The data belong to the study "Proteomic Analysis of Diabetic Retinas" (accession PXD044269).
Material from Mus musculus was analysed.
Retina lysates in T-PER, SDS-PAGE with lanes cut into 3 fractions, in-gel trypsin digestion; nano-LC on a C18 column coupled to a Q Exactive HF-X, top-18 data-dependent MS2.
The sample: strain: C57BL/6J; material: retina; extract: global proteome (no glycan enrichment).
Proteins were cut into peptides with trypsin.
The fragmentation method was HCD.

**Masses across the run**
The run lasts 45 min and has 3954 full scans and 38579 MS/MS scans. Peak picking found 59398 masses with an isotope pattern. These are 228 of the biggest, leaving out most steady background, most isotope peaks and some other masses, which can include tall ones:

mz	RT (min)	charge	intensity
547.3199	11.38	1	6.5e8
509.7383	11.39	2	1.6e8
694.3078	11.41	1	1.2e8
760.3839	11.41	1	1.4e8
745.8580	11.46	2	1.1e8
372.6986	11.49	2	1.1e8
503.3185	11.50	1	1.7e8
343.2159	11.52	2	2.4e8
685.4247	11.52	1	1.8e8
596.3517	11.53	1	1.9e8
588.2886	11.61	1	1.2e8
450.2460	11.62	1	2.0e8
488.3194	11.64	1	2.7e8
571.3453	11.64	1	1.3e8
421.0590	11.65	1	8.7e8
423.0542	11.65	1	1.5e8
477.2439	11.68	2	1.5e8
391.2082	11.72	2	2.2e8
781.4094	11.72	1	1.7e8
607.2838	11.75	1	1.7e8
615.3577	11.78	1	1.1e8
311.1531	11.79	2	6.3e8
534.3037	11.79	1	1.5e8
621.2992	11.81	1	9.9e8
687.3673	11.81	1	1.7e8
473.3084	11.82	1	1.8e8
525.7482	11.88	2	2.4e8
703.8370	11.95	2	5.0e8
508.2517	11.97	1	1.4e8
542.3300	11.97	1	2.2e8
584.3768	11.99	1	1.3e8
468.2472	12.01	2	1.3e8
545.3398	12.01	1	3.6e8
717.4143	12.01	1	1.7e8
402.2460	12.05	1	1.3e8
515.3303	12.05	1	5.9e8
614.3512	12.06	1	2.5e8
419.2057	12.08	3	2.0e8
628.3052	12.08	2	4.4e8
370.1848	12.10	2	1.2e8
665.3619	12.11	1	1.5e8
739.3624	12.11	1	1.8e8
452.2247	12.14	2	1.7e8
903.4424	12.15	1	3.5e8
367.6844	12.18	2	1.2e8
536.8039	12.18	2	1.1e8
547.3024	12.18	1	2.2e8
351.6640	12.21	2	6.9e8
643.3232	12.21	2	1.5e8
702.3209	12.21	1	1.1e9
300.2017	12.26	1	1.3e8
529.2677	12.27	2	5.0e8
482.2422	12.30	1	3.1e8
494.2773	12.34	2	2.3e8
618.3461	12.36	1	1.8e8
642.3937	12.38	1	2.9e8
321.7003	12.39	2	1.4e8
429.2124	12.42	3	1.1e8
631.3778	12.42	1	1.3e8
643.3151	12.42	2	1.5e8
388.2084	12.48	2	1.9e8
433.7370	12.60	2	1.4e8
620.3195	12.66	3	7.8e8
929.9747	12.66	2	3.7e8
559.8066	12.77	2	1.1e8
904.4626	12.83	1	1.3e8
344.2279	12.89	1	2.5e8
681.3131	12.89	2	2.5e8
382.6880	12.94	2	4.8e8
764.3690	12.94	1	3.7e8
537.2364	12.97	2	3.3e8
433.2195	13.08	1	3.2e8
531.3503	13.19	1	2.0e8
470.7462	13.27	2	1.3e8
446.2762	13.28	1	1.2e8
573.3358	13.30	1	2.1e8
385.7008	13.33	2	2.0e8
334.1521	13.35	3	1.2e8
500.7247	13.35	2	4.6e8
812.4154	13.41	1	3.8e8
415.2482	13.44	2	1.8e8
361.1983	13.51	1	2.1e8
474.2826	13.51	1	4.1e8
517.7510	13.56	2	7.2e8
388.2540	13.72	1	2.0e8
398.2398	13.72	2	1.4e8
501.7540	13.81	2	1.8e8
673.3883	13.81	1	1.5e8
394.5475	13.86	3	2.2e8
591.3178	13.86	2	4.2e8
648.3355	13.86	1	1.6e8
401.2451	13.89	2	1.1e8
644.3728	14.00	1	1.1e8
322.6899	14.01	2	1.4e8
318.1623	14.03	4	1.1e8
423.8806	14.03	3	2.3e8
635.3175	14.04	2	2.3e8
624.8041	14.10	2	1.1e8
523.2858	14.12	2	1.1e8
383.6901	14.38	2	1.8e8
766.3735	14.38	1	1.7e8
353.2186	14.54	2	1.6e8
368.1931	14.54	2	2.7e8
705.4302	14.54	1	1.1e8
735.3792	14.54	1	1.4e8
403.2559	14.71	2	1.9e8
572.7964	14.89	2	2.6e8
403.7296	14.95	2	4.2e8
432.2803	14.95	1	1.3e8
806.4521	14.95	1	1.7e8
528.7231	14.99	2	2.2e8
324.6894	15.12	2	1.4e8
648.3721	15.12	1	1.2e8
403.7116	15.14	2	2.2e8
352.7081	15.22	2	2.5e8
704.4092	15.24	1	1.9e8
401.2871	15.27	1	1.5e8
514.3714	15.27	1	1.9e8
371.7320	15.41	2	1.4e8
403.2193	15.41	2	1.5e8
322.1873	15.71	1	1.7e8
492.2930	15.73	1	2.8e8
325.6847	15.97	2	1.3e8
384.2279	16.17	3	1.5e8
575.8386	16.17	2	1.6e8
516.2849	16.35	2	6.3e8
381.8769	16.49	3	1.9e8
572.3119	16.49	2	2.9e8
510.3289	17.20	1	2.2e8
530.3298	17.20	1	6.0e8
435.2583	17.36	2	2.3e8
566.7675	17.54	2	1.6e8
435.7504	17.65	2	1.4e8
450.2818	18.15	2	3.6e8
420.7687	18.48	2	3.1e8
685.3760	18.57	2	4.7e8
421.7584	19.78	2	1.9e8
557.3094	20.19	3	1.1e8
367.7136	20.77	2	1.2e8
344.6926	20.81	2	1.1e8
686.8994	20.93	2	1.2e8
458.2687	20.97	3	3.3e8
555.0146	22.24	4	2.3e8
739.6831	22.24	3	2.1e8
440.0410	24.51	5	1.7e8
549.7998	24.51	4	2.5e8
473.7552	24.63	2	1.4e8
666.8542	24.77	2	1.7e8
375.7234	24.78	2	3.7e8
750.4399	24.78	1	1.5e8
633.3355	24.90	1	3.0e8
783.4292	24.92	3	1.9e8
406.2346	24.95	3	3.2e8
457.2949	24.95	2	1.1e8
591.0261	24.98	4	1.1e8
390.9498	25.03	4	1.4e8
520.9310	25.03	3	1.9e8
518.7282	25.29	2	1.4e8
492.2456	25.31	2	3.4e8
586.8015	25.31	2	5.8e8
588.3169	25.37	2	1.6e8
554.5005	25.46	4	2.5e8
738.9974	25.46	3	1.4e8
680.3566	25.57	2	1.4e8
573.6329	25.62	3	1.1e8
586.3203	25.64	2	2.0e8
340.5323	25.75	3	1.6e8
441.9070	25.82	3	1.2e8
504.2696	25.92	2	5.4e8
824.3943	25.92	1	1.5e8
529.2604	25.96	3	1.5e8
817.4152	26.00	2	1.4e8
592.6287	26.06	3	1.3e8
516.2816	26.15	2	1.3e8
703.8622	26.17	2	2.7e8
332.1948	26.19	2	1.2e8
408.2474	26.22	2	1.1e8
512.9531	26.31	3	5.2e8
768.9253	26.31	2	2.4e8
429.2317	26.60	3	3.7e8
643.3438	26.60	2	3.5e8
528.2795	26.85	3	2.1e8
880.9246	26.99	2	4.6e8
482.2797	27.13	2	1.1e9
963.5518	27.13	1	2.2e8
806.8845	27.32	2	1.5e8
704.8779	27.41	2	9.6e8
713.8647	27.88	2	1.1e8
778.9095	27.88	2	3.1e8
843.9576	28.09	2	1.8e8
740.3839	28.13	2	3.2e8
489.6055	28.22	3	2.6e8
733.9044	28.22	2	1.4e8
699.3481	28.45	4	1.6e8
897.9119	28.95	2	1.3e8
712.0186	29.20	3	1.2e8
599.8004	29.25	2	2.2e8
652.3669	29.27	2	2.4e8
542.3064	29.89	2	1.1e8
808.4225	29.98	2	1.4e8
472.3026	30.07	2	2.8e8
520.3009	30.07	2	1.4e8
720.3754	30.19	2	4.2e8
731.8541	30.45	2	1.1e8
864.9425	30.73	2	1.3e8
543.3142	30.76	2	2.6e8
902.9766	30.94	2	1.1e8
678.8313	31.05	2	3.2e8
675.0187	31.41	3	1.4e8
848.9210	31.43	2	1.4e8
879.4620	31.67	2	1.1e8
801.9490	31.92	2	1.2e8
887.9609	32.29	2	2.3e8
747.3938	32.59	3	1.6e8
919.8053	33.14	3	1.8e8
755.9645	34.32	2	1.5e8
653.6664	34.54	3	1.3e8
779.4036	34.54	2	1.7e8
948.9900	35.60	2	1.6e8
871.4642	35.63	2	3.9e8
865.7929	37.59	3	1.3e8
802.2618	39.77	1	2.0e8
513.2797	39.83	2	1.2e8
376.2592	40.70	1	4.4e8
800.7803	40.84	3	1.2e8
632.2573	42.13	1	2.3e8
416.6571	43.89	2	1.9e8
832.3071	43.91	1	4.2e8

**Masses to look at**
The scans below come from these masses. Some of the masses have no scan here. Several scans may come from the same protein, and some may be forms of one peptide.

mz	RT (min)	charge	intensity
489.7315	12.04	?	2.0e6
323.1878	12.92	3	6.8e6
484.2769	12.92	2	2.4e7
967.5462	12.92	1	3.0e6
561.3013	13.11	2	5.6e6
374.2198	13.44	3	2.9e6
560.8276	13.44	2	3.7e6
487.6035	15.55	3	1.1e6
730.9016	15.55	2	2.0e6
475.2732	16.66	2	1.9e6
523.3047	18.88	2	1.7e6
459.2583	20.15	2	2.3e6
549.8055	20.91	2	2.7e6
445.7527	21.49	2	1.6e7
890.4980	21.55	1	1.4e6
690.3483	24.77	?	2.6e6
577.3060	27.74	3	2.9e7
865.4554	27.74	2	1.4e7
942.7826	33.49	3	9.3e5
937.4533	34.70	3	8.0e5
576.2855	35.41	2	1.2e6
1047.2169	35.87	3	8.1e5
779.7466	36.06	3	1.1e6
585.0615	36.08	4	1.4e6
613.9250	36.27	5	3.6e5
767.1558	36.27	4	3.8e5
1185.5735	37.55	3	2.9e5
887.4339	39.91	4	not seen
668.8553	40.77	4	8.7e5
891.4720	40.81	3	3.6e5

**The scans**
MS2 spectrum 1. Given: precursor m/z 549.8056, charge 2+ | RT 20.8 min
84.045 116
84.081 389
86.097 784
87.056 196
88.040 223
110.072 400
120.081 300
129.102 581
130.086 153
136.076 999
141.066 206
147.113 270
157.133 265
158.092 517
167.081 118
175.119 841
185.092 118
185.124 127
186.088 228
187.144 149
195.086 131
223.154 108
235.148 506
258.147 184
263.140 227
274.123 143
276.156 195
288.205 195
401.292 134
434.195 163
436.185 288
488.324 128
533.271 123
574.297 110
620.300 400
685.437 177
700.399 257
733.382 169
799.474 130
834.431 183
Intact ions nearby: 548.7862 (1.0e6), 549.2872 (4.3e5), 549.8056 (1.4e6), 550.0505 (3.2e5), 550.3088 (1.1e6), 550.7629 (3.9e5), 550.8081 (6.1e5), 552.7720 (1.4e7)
Rank 1: NANNGNLLLR, probability 0.99
Source protein: Lupus La protein homolog (Ssb, P32067)
Interpreted peaks: {"immonium L/I": 86.10, "a1": 87.06, "a2": 158.09, "y1": 175.12, "b2": 186.09, "y2": 288.21, "y3": 401.29, "y6": 685.44, "y7": 799.47}
Probable co-eluting peptide: VYTLSVSGDR (2+, m/z 548.79): b2 263.14, y5 533.27, y6 620.30, y7 733.38, y8 834.43

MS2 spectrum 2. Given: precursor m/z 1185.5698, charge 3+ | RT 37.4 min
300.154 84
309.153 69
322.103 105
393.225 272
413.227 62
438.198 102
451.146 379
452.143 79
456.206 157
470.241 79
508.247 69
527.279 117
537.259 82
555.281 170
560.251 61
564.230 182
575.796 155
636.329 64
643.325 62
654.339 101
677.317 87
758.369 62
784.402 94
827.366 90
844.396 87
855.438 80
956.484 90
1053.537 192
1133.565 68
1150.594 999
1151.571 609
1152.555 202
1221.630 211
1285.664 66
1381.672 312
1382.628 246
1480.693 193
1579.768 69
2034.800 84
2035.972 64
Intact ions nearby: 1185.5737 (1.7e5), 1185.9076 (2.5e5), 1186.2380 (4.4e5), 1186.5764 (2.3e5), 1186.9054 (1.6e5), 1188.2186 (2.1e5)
Rank 1: C[Trioxidation]LGELIC[Carbamidomethyl]TLNAANVPAGTEVVC[Carbamidomethyl]APPTAYIDFAR, probability 0.40
Source protein: Triosephosphate isomerase (Tpi1, P17751), if the peptide is right
Interpreted peaks: {"internal LGE": 300.15, "b3": 322.10, "y3": 393.23, "b4": 451.15, "internal PAGTE": 456.21, "y8-NH3++": 470.24, "y4": 508.25, "y9++": 527.28, "internal PAGTEV": 555.28, "b5": 564.23, "y10++": 575.80, "b6": 677.32, "y6": 784.40, "y7": 855.44, "y8": 956.48, "y9": 1053.54, "y10-NH3": 1133.57, "y10": 1150.59, "y22-NH3++": 1151.57, "y11": 1221.63, "y12": 1381.67, "y14": 1579.77}

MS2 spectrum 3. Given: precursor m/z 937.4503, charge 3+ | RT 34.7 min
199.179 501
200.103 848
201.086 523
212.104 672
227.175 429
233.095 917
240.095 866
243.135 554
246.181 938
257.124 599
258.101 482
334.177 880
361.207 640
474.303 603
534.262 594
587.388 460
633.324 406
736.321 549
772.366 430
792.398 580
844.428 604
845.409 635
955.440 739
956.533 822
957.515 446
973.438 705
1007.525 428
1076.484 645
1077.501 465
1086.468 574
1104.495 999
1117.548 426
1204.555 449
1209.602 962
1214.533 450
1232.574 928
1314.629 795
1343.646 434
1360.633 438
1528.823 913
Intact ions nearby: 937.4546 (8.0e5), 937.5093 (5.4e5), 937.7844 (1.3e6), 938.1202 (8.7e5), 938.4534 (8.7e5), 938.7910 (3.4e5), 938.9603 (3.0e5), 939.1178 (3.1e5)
Rank 1: EMAEIRDQMQQQLSDYEQLLDVK, probability 0.90
Source protein: Lamin-B1 (Lmnb1, P14733)
Interpreted peaks: {"a2": 233.10, "y2": 246.18, "y3": 361.21, "b12-NH3++": 736.32, "y14-NH3++": 845.41, "b8-H2O": 955.44, "b8": 973.44, "y8": 1007.53, "a9": 1076.48, "b9-H2O": 1086.47, "b9": 1104.50, "y10": 1209.60, "b10-H2O": 1214.53}

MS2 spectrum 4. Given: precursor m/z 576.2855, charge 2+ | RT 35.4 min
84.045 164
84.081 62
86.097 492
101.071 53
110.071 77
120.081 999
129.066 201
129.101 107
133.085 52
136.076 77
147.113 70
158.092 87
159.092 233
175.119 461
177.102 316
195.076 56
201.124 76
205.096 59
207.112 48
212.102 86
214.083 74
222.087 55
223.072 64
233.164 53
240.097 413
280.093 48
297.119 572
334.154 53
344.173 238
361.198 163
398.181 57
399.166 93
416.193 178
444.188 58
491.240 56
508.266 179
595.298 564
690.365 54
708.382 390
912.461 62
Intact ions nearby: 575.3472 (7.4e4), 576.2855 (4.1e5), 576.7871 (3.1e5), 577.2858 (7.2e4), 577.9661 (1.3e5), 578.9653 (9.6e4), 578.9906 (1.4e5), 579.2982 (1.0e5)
Rank 1: [Glu->pyro-Glu]-EQGFLSFWR, probability 0.75
Source protein: ADP/ATP translocase 1 (Slc25a4, P48962), if the peptide is right
Interpreted peaks: {"a1": 84.05, "immonium L/I": 86.10, "immonium Q": 101.07, "immonium F": 120.08, "y1-NH3": 158.09, "immonium W": 159.09, "y1": 175.12, "internal GF-CO": 177.10, "internal LS": 201.12, "internal GF": 205.10, "a2": 212.10, "b2-H2O": 222.09, "b2-NH3": 223.07, "b2": 240.10, "b3-NH3": 280.09, "b3": 297.12, "internal FW": 334.15, "y2-NH3": 344.17, "y2": 361.20, "a4": 416.19, "b4": 444.19, "y3-NH3": 491.24, "y3": 508.27, "y4": 595.30, "y5-H2O": 690.37, "y5": 708.38}

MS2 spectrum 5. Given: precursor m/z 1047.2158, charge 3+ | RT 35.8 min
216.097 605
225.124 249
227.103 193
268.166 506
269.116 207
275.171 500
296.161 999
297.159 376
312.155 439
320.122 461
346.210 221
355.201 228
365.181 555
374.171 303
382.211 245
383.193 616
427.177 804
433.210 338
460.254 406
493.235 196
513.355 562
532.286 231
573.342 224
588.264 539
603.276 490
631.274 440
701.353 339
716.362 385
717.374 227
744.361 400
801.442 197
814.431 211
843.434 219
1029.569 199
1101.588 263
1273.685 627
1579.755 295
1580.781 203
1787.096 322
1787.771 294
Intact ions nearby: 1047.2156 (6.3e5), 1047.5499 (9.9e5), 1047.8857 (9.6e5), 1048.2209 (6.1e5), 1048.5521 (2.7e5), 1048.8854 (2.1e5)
Rank 1: [Glu->pyro-Glu]-ELASQPDVDGFLVGGASLKPEFVDIINAKQ, probability 0.40
Source protein: Triosephosphate isomerase (Tpi1, P17751), if the peptide is right
Interpreted peaks: {"internal GAS": 216.10, "b2": 225.12, "a3": 268.17, "y2": 275.17, "b3": 296.16, "internal PDV": 312.16, "y3": 346.21, "a4": 355.20, "b4-H2O": 365.18, "internal PEF": 374.17, "b4": 383.19, "internal DGFL": 433.21, "y4": 460.25, "b5-H2O": 493.24, "y5": 573.34, "internal PEFVD": 588.26, "internal PDVDGF": 631.27, "internal PEFVDI": 701.35, "y7": 801.44, "y9-H2O": 1029.57, "y11": 1273.69}

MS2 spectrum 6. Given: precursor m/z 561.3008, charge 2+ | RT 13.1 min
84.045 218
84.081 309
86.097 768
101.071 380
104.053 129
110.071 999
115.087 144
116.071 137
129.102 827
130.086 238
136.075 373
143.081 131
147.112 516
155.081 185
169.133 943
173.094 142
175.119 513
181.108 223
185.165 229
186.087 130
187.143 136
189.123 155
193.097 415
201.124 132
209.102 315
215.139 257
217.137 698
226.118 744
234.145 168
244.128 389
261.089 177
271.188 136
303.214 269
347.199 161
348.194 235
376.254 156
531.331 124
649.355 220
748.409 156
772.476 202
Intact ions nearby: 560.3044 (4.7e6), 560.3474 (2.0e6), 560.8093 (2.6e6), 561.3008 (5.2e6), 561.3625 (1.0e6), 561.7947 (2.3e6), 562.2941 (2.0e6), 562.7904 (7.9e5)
Rank 1: LMEVSADKTK, probability 0.50
Source protein: Lupus La protein homolog (Ssb, P32067), if the peptide is right
Interpreted peaks: {"immonium E-H2O": 84.05, "immonium K-NH3": 84.08, "immonium L/I": 86.10, "immonium M": 104.05, "y1-H2O": 129.10, "y1-NH3": 130.09, "y1": 147.11, "a2": 217.14, "y3": 376.25, "y6": 649.36, "y7": 748.41}

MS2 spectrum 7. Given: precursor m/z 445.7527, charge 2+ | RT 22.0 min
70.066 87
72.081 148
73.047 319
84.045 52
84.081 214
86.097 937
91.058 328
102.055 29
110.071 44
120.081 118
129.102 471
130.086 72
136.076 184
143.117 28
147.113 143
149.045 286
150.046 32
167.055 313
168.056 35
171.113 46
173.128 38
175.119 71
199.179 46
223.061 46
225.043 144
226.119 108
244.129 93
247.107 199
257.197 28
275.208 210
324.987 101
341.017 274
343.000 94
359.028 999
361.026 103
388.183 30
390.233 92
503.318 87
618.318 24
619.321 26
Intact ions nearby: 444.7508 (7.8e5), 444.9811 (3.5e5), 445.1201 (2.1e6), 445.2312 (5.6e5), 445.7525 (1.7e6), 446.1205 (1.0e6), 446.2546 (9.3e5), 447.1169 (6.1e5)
Rank 1: [Gln->pyro-Glu]-QYLLDKK, probability 0.99
Source protein: Gamma-crystallin S (Crygs, O35486)
Interpreted peaks: {"a1": 84.05, "immonium K-NH3": 84.08, "immonium L/I": 86.10, "y1-H2O": 129.10, "y1-NH3": 130.09, "immonium Y": 136.08, "y1": 147.11, "a2": 247.11, "y2-H2O": 257.20, "y2": 275.21, "b3": 388.18, "y3": 390.23, "y4": 503.32}

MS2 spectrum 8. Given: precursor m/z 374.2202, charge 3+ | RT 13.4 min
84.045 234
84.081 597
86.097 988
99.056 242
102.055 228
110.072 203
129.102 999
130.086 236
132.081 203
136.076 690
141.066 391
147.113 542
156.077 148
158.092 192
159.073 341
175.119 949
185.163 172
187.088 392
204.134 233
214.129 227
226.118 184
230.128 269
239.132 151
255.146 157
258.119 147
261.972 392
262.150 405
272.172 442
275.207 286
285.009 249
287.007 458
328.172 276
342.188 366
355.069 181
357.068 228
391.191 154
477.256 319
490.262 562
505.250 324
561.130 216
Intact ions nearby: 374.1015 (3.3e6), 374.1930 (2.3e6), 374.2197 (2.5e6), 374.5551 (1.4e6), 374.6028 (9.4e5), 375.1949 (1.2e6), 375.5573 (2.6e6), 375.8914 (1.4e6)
Rank 1: GRQYLLDKK, probability 0.99
Source protein: Gamma-crystallin S (Crygs, O35486)
Interpreted peaks: {"immonium Q-NH3": 84.05, "immonium K-NH3": 84.08, "immonium L/I": 86.10, "b2-NH3++": 99.06, "y1-H2O": 129.10, "y1-NH3": 130.09, "immonium Y": 136.08, "y1": 147.11, "b2": 214.13, "y2": 275.21, "b3": 342.19, "a4": 477.26, "b4": 505.25}

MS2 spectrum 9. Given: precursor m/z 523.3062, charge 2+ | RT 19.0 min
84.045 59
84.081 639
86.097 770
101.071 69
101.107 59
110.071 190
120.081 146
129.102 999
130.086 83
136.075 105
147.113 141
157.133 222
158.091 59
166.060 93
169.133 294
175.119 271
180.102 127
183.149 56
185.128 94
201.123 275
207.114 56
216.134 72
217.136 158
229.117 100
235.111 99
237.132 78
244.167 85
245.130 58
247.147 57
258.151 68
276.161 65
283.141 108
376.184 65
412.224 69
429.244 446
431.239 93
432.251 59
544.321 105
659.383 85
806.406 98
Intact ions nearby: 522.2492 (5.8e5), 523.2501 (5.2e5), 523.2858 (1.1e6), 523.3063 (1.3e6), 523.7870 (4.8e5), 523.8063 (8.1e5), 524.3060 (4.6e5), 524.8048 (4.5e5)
Rank 1: KFVEIPGQK, probability 0.90
Source protein: Lupus La protein homolog (Ssb, P32067)
Interpreted peaks: {"immonium E-H2O": 84.05, "immonium K-NH3": 84.08, "immonium L/I": 86.10, "immonium Q": 101.07, "a1": 101.11, "immonium F": 120.08, "y1-H2O": 129.10, "y1-NH3": 130.09, "y1": 147.11, "internal PGQ": 283.14, "internal FVE": 376.18, "y4-NH3": 412.22, "y4": 429.24}

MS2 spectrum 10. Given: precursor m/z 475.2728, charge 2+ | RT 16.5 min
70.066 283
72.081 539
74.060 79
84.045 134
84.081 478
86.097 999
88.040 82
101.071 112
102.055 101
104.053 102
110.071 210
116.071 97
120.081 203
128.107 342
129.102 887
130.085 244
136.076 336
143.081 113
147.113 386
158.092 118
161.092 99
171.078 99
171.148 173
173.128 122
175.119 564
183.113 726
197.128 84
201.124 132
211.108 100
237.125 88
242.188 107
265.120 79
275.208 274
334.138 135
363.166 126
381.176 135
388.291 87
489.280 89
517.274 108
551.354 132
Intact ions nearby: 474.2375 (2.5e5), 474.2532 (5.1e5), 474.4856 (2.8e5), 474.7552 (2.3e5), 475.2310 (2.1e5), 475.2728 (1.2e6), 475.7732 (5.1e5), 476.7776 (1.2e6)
Rank 1: [Glu->pyro-Glu]-EVSTYIKK, probability 0.55
Source protein: Elongation factor 1-alpha 1 (Eef1a1, P10126), if the peptide is right
Interpreted peaks: {"immonium V": 72.08, "immonium T": 74.06, "a1": 84.05, "immonium K-NH3": 84.08, "immonium L/I": 86.10, "immonium E": 102.06, "y1-H2O": 129.10, "y1-NH3": 130.09, "immonium Y": 136.08, "y1": 147.11, "a2": 183.11, "b2": 211.11, "internal TY-CO": 237.13, "internal IK": 242.19, "internal TY": 265.12, "y2": 275.21, "b4-H2O": 381.18, "y3": 388.29, "y4": 551.35}

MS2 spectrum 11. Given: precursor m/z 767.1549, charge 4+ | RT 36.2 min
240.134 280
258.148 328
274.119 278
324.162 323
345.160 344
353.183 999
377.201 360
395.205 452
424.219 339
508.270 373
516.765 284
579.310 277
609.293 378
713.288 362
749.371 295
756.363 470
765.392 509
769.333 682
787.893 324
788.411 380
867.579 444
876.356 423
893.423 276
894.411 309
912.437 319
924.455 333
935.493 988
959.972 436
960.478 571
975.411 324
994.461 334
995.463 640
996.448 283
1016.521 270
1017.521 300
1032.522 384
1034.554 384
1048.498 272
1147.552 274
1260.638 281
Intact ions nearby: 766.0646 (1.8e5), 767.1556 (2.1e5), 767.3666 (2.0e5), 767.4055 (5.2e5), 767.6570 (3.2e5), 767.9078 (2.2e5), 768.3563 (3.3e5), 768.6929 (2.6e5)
Rank 1: VSHALAEGLGVIAC[Carbamidomethyl]IGEKLDEREAGITEK, probability 0.90
Source protein: Triosephosphate isomerase (Tpi1, P17751)
Interpreted peaks: {"y2-H2O": 258.15, "b3": 324.16, "y3": 377.20, "b4": 395.21, "y9++": 516.77, "b6": 579.31, "b8": 765.39, "y14++": 787.89, "y16++": 924.46, "b10": 935.49, "y17++": 959.97, "y27+++": 960.48, "y18++": 1016.52, "b20++": 1017.52, "y9": 1032.52, "b11": 1034.55, "y10": 1147.55, "y11": 1260.64}

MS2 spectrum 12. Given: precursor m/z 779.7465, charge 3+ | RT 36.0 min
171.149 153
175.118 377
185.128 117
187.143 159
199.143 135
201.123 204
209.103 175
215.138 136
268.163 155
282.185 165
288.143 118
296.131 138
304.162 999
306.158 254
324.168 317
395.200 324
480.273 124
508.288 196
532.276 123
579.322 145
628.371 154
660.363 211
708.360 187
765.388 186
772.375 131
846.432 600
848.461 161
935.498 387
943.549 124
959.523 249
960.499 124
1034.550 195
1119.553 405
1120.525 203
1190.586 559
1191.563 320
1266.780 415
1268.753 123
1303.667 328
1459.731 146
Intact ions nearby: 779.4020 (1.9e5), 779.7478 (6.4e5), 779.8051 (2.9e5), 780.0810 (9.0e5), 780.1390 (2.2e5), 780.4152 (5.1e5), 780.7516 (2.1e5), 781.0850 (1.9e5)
Compared with scan 11, this peptide measures about 728.37 Da lighter. Shared peaks include scan 11's b3, b4, b6, b8, b10 and b11. Moved by the same mass: scan 11's y11 to 532.28 (y4 here).
Rank 1: VSHALAEGLGVIAC[Carbamidomethyl]IGEKLDER, probability 0.99
Source protein: Triosephosphate isomerase (Tpi1, P17751)
Interpreted peaks: {"y1": 175.12, "internal AL": 185.13, "internal HA": 209.10, "y2": 304.16, "b3-H2O": 306.16, "b3": 324.17, "b4": 395.20, "b5": 508.29, "y4": 532.28, "b6": 579.32, "y5": 660.36, "b7": 708.36, "b8": 765.39, "y6-NH3": 772.38, "y7": 846.43, "b10": 935.50, "y8": 959.52, "b11": 1034.55, "y9": 1119.55, "y10": 1190.59, "y11": 1303.67, "y13": 1459.73}

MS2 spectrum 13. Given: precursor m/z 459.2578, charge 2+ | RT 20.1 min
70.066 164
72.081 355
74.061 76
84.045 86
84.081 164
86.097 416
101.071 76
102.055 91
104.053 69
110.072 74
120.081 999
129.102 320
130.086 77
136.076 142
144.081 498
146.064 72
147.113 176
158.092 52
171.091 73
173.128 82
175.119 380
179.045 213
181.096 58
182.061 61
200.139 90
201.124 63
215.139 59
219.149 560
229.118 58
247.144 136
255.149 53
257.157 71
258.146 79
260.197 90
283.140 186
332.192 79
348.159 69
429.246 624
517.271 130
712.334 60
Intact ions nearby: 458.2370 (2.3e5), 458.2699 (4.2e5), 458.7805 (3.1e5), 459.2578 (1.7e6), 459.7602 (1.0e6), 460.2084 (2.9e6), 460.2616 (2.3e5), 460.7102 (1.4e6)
Rank 1: FVEIPGQK, probability 0.99
Source protein: Lupus La protein homolog (Ssb, P32067)
Interpreted peaks: {"immonium P": 70.07, "immonium V": 72.08, "immonium E-H2O": 84.05, "immonium K-NH3": 84.08, "immonium L/I": 86.10, "immonium Q": 101.07, "immonium E": 102.06, "immonium F": 120.08, "y1-H2O": 129.10, "y1-NH3": 130.09, "y1": 147.11, "internal VE-CO": 201.12, "a2": 219.15, "internal VE": 229.12, "b2": 247.14, "y2-NH3": 258.15, "internal PGQ": 283.14, "y3": 332.19, "y4": 429.25}

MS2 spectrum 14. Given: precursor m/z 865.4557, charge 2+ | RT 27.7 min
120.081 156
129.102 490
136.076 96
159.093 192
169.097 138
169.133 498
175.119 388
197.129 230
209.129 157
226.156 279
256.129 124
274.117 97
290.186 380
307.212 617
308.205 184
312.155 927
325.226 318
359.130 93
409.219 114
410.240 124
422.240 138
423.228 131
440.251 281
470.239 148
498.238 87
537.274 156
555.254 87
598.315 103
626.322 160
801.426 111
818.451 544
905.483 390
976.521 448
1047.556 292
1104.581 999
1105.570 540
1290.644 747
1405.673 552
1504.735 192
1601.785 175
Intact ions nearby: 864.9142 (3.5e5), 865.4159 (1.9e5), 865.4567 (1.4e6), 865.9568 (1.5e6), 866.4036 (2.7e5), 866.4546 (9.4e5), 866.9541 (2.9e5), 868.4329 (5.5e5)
Rank 1: KPVDWGAASPAIQSFR, probability 0.99
Source protein: Gamma-crystallin S (Crygs, O35486)
Interpreted peaks: {"immonium F": 120.08, "immonium W": 159.09, "internal PA": 169.10, "internal PV-CO": 169.13, "y1": 175.12, "internal PV": 197.13, "b2-NH3": 209.13, "b2": 226.16, "internal ASP": 256.13, "b3-H2O": 307.21, "internal PVD": 312.16, "b3": 325.23, "y3": 409.22, "internal PAIQ": 410.24, "b4-H2O": 422.24, "b4-NH3": 423.23, "b4": 440.25, "internal PVDW": 498.24, "y4": 537.27, "internal PVDWG": 555.25, "b5": 626.32, "y7-NH3": 801.43, "y7": 818.45, "y8": 905.48, "y9": 976.52, "y10": 1047.56, "y11": 1104.58, "y12": 1290.64, "y13": 1405.67, "y14": 1504.74, "y15": 1601.79}

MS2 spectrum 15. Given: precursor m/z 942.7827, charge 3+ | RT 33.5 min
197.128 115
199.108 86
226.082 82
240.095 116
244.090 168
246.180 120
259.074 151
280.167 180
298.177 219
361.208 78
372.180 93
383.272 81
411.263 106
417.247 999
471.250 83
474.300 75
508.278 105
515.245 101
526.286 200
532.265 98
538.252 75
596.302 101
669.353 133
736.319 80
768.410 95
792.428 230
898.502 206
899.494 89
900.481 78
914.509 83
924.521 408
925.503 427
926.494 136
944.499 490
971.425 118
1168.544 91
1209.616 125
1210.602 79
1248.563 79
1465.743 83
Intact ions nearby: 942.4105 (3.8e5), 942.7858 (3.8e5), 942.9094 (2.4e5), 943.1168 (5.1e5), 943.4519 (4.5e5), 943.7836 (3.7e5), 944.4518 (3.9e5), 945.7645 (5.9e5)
Compared with scan 3, this peptide measures about 16.00 Da heavier. Shared peaks include scan 3's y2, y3 and y10.
Rank 1: EM[Oxidation]AEIRDQMQQQLSDYEQLLDVK, probability 0.60
Source protein: Lamin-B1 (Lmnb1, P14733), if the peptide is right
Interpreted peaks: {"y2": 246.18, "b2-H2O": 259.07, "y3": 361.21, "y4": 474.30, "y10-H2O++": 596.30, "b8-H2O": 971.43, "y10": 1209.62}

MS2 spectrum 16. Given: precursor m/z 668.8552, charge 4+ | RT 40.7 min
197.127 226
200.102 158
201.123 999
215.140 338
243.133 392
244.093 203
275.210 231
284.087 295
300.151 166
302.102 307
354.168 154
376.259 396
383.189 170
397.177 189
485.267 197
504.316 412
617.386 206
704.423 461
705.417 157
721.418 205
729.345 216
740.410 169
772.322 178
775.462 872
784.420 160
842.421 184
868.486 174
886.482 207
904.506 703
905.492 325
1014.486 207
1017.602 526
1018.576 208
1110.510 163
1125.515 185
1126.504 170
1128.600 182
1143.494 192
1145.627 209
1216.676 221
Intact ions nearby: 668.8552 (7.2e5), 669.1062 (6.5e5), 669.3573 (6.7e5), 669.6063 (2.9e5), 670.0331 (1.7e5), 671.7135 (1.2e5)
Rank 1: SLEGDLEDLKDQIAQLEASLSAAKK, probability 0.90
Source protein: Lamin-B1 (Lmnb1, P14733)
Interpreted peaks: {"internal AQ": 200.10, "b2": 201.12, "internal LE-CO": 215.14, "internal LE": 243.13, "internal DQ": 244.09, "y2": 275.21, "internal LEG": 300.15, "internal LKDQ": 485.27, "y5": 504.32, "y6": 617.39, "y7": 704.42, "y8": 775.46, "y9-H2O": 886.48, "y9": 904.51, "y10": 1017.60, "y12": 1216.68}

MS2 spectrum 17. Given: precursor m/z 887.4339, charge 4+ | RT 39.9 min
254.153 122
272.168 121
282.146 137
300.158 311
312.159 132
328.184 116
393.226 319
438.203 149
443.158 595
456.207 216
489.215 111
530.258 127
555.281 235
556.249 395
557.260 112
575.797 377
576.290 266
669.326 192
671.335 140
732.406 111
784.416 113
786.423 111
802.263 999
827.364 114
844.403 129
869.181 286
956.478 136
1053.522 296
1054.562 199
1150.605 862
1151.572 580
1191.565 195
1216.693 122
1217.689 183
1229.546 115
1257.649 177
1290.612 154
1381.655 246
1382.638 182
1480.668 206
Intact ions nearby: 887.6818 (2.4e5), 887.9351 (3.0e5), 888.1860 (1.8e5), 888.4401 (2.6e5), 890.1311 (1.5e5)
Rank 1: C[Pyro-carbamidomethyl]LGELIC[Carbamidomethyl]TLNAANVPAGTEVVC[Carbamidomethyl]APPTAYIDFAR, probability 0.35
Source protein: Triosephosphate isomerase (Tpi1, P17751), if the peptide is right
Interpreted peaks: {"internal EVV": 328.18, "y3": 393.23, "b4": 443.16, "internal PAGTE": 456.21, "internal C[Carbamidomethyl]TLN": 489.22, "internal PPTAY": 530.26, "b5": 556.25, "y10++": 575.80, "b6": 669.33, "y8": 956.48, "y9": 1053.52, "y10": 1150.61, "y22-NH3++": 1151.57, "y12": 1381.66}

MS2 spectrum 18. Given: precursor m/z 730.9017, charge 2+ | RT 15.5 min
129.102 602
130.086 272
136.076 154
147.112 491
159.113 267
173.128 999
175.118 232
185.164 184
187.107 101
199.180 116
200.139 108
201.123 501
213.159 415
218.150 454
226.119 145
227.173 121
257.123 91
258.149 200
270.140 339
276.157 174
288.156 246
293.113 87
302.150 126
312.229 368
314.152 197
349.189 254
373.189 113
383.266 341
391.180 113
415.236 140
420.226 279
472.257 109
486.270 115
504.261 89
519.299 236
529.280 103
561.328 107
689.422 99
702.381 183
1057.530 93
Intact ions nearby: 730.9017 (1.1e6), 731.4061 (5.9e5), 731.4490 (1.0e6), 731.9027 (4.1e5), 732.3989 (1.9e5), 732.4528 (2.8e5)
Rank 1: SISVQQEKETIAK, probability 0.99
Source protein: ATP synthase peripheral stalk subunit b, mitochondrial (Atp5pb, Q9CQQ7)
Interpreted peaks: {"y1-H2O": 129.10, "y1-NH3": 130.09, "y1": 147.11, "a2": 173.13, "y2-H2O": 200.14, "b2": 201.12, "y2": 218.15, "b3-H2O": 270.14, "b3": 288.16, "y9-NH3++": 529.28, "y5": 561.33, "y6": 689.42}

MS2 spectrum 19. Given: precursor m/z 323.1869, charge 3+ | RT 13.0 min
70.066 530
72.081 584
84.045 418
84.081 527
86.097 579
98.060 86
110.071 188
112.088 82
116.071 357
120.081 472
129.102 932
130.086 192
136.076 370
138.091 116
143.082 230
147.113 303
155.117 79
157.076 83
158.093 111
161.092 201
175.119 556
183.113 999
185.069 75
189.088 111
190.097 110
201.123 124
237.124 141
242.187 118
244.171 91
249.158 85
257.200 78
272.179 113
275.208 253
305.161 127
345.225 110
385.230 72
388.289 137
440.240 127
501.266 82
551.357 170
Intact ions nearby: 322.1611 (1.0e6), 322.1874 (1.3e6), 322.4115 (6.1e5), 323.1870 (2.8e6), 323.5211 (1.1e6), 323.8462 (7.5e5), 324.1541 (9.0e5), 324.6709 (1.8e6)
Rank 1: EVSTYIKK, probability 0.99
Source protein: Elongation factor 1-alpha 1 (Eef1a1, P10126)
Interpreted peaks: {"immonium V": 72.08, "immonium E-H2O": 84.05, "immonium K-NH3": 84.08, "immonium L/I": 86.10, "y1-H2O": 129.10, "y1-NH3": 130.09, "immonium Y": 136.08, "y1": 147.11, "a2": 201.12, "y2-H2O": 257.20, "y2": 275.21, "y3": 388.29, "y4": 551.36}

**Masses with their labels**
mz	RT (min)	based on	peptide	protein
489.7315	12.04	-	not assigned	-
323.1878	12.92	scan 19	EVSTYIKK	Eef1a1
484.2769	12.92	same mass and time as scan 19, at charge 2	EVSTYIKK	Eef1a1
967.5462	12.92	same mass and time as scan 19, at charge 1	EVSTYIKK	Eef1a1
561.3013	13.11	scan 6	LMEVSADKTK (uncertain)	Ssb, if the peptide is right
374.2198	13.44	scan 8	GRQYLLDKK	Crygs
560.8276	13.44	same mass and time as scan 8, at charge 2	GRQYLLDKK	Crygs
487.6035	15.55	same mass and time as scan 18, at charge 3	SISVQQEKETIAK	Atp5pb
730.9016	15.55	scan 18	SISVQQEKETIAK	Atp5pb
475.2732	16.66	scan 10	[Glu->pyro-Glu]-EVSTYIKK (uncertain)	Eef1a1, if the peptide is right
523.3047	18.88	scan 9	KFVEIPGQK	Ssb
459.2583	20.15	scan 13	FVEIPGQK	Ssb
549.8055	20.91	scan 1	NANNGNLLLR	Ssb
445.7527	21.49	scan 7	[Gln->pyro-Glu]-QYLLDKK	Crygs
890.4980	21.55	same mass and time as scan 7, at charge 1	[Gln->pyro-Glu]-QYLLDKK	Crygs
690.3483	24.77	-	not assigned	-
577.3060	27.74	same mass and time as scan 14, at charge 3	KPVDWGAASPAIQSFR	Crygs
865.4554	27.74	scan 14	KPVDWGAASPAIQSFR	Crygs
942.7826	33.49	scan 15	EM[Oxidation]AEIRDQMQQQLSDYEQLLDVK (uncertain)	Lmnb1, if the peptide is right
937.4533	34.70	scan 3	EMAEIRDQMQQQLSDYEQLLDVK	Lmnb1
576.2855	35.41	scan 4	[Glu->pyro-Glu]-EQGFLSFWR (uncertain)	Slc25a4, if the peptide is right
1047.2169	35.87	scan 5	[Glu->pyro-Glu]-ELASQPDVDGFLVGGASLKPEFVDIINAKQ (only a guess)	Tpi1, if the peptide is right
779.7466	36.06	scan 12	VSHALAEGLGVIAC[Carbamidomethyl]IGEKLDER	Tpi1
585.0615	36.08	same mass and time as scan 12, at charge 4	VSHALAEGLGVIAC[Carbamidomethyl]IGEKLDER	Tpi1
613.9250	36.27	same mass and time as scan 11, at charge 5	VSHALAEGLGVIAC[Carbamidomethyl]IGEKLDEREAGITEK	Tpi1
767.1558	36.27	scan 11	VSHALAEGLGVIAC[Carbamidomethyl]IGEKLDEREAGITEK	Tpi1
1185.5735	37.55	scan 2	C[Trioxidation]LGELIC[Carbamidomethyl]TLNAANVPAGTEVVC[Carbamidomethyl]APPTAYIDFAR (only a guess)	Tpi1, if the peptide is right
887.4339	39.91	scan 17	C[Pyro-carbamidomethyl]LGELIC[Carbamidomethyl]TLNAANVPAGTEVVC[Carbamidomethyl]APPTAYIDFAR (only a guess)	Tpi1, if the peptide is right
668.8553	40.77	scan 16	SLEGDLEDLKDQIAQLEASLSAAKK	Lmnb1
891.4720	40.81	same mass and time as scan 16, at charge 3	SLEGDLEDLKDQIAQLEASLSAAKK	Lmnb1

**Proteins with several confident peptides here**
- Scans 1, 9 and 13: 3 peptides of Lupus La protein homolog (Ssb, P32067). These scans cover residues 166-174 and 287-296 of its 415 residues. Scan 6 may belong here too.
- Scans 3 and 16: 2 peptides of Lamin-B1 (Lmnb1, P14733). These scans cover residues 159-183 and 346-368 of its 588 residues. Scan 15 may belong here too.
- Scans 7, 8 and 14: 3 peptides of Gamma-crystallin S (Crygs, O35486). These scans cover residues 147-155 and 159-174 of its 178 residues.
- Scans 11 and 12: 2 peptides of Triosephosphate isomerase (Tpi1, P17751). These scans cover residues 114-142 of its 249 residues. Scans 2, 5 and 17 may belong here too.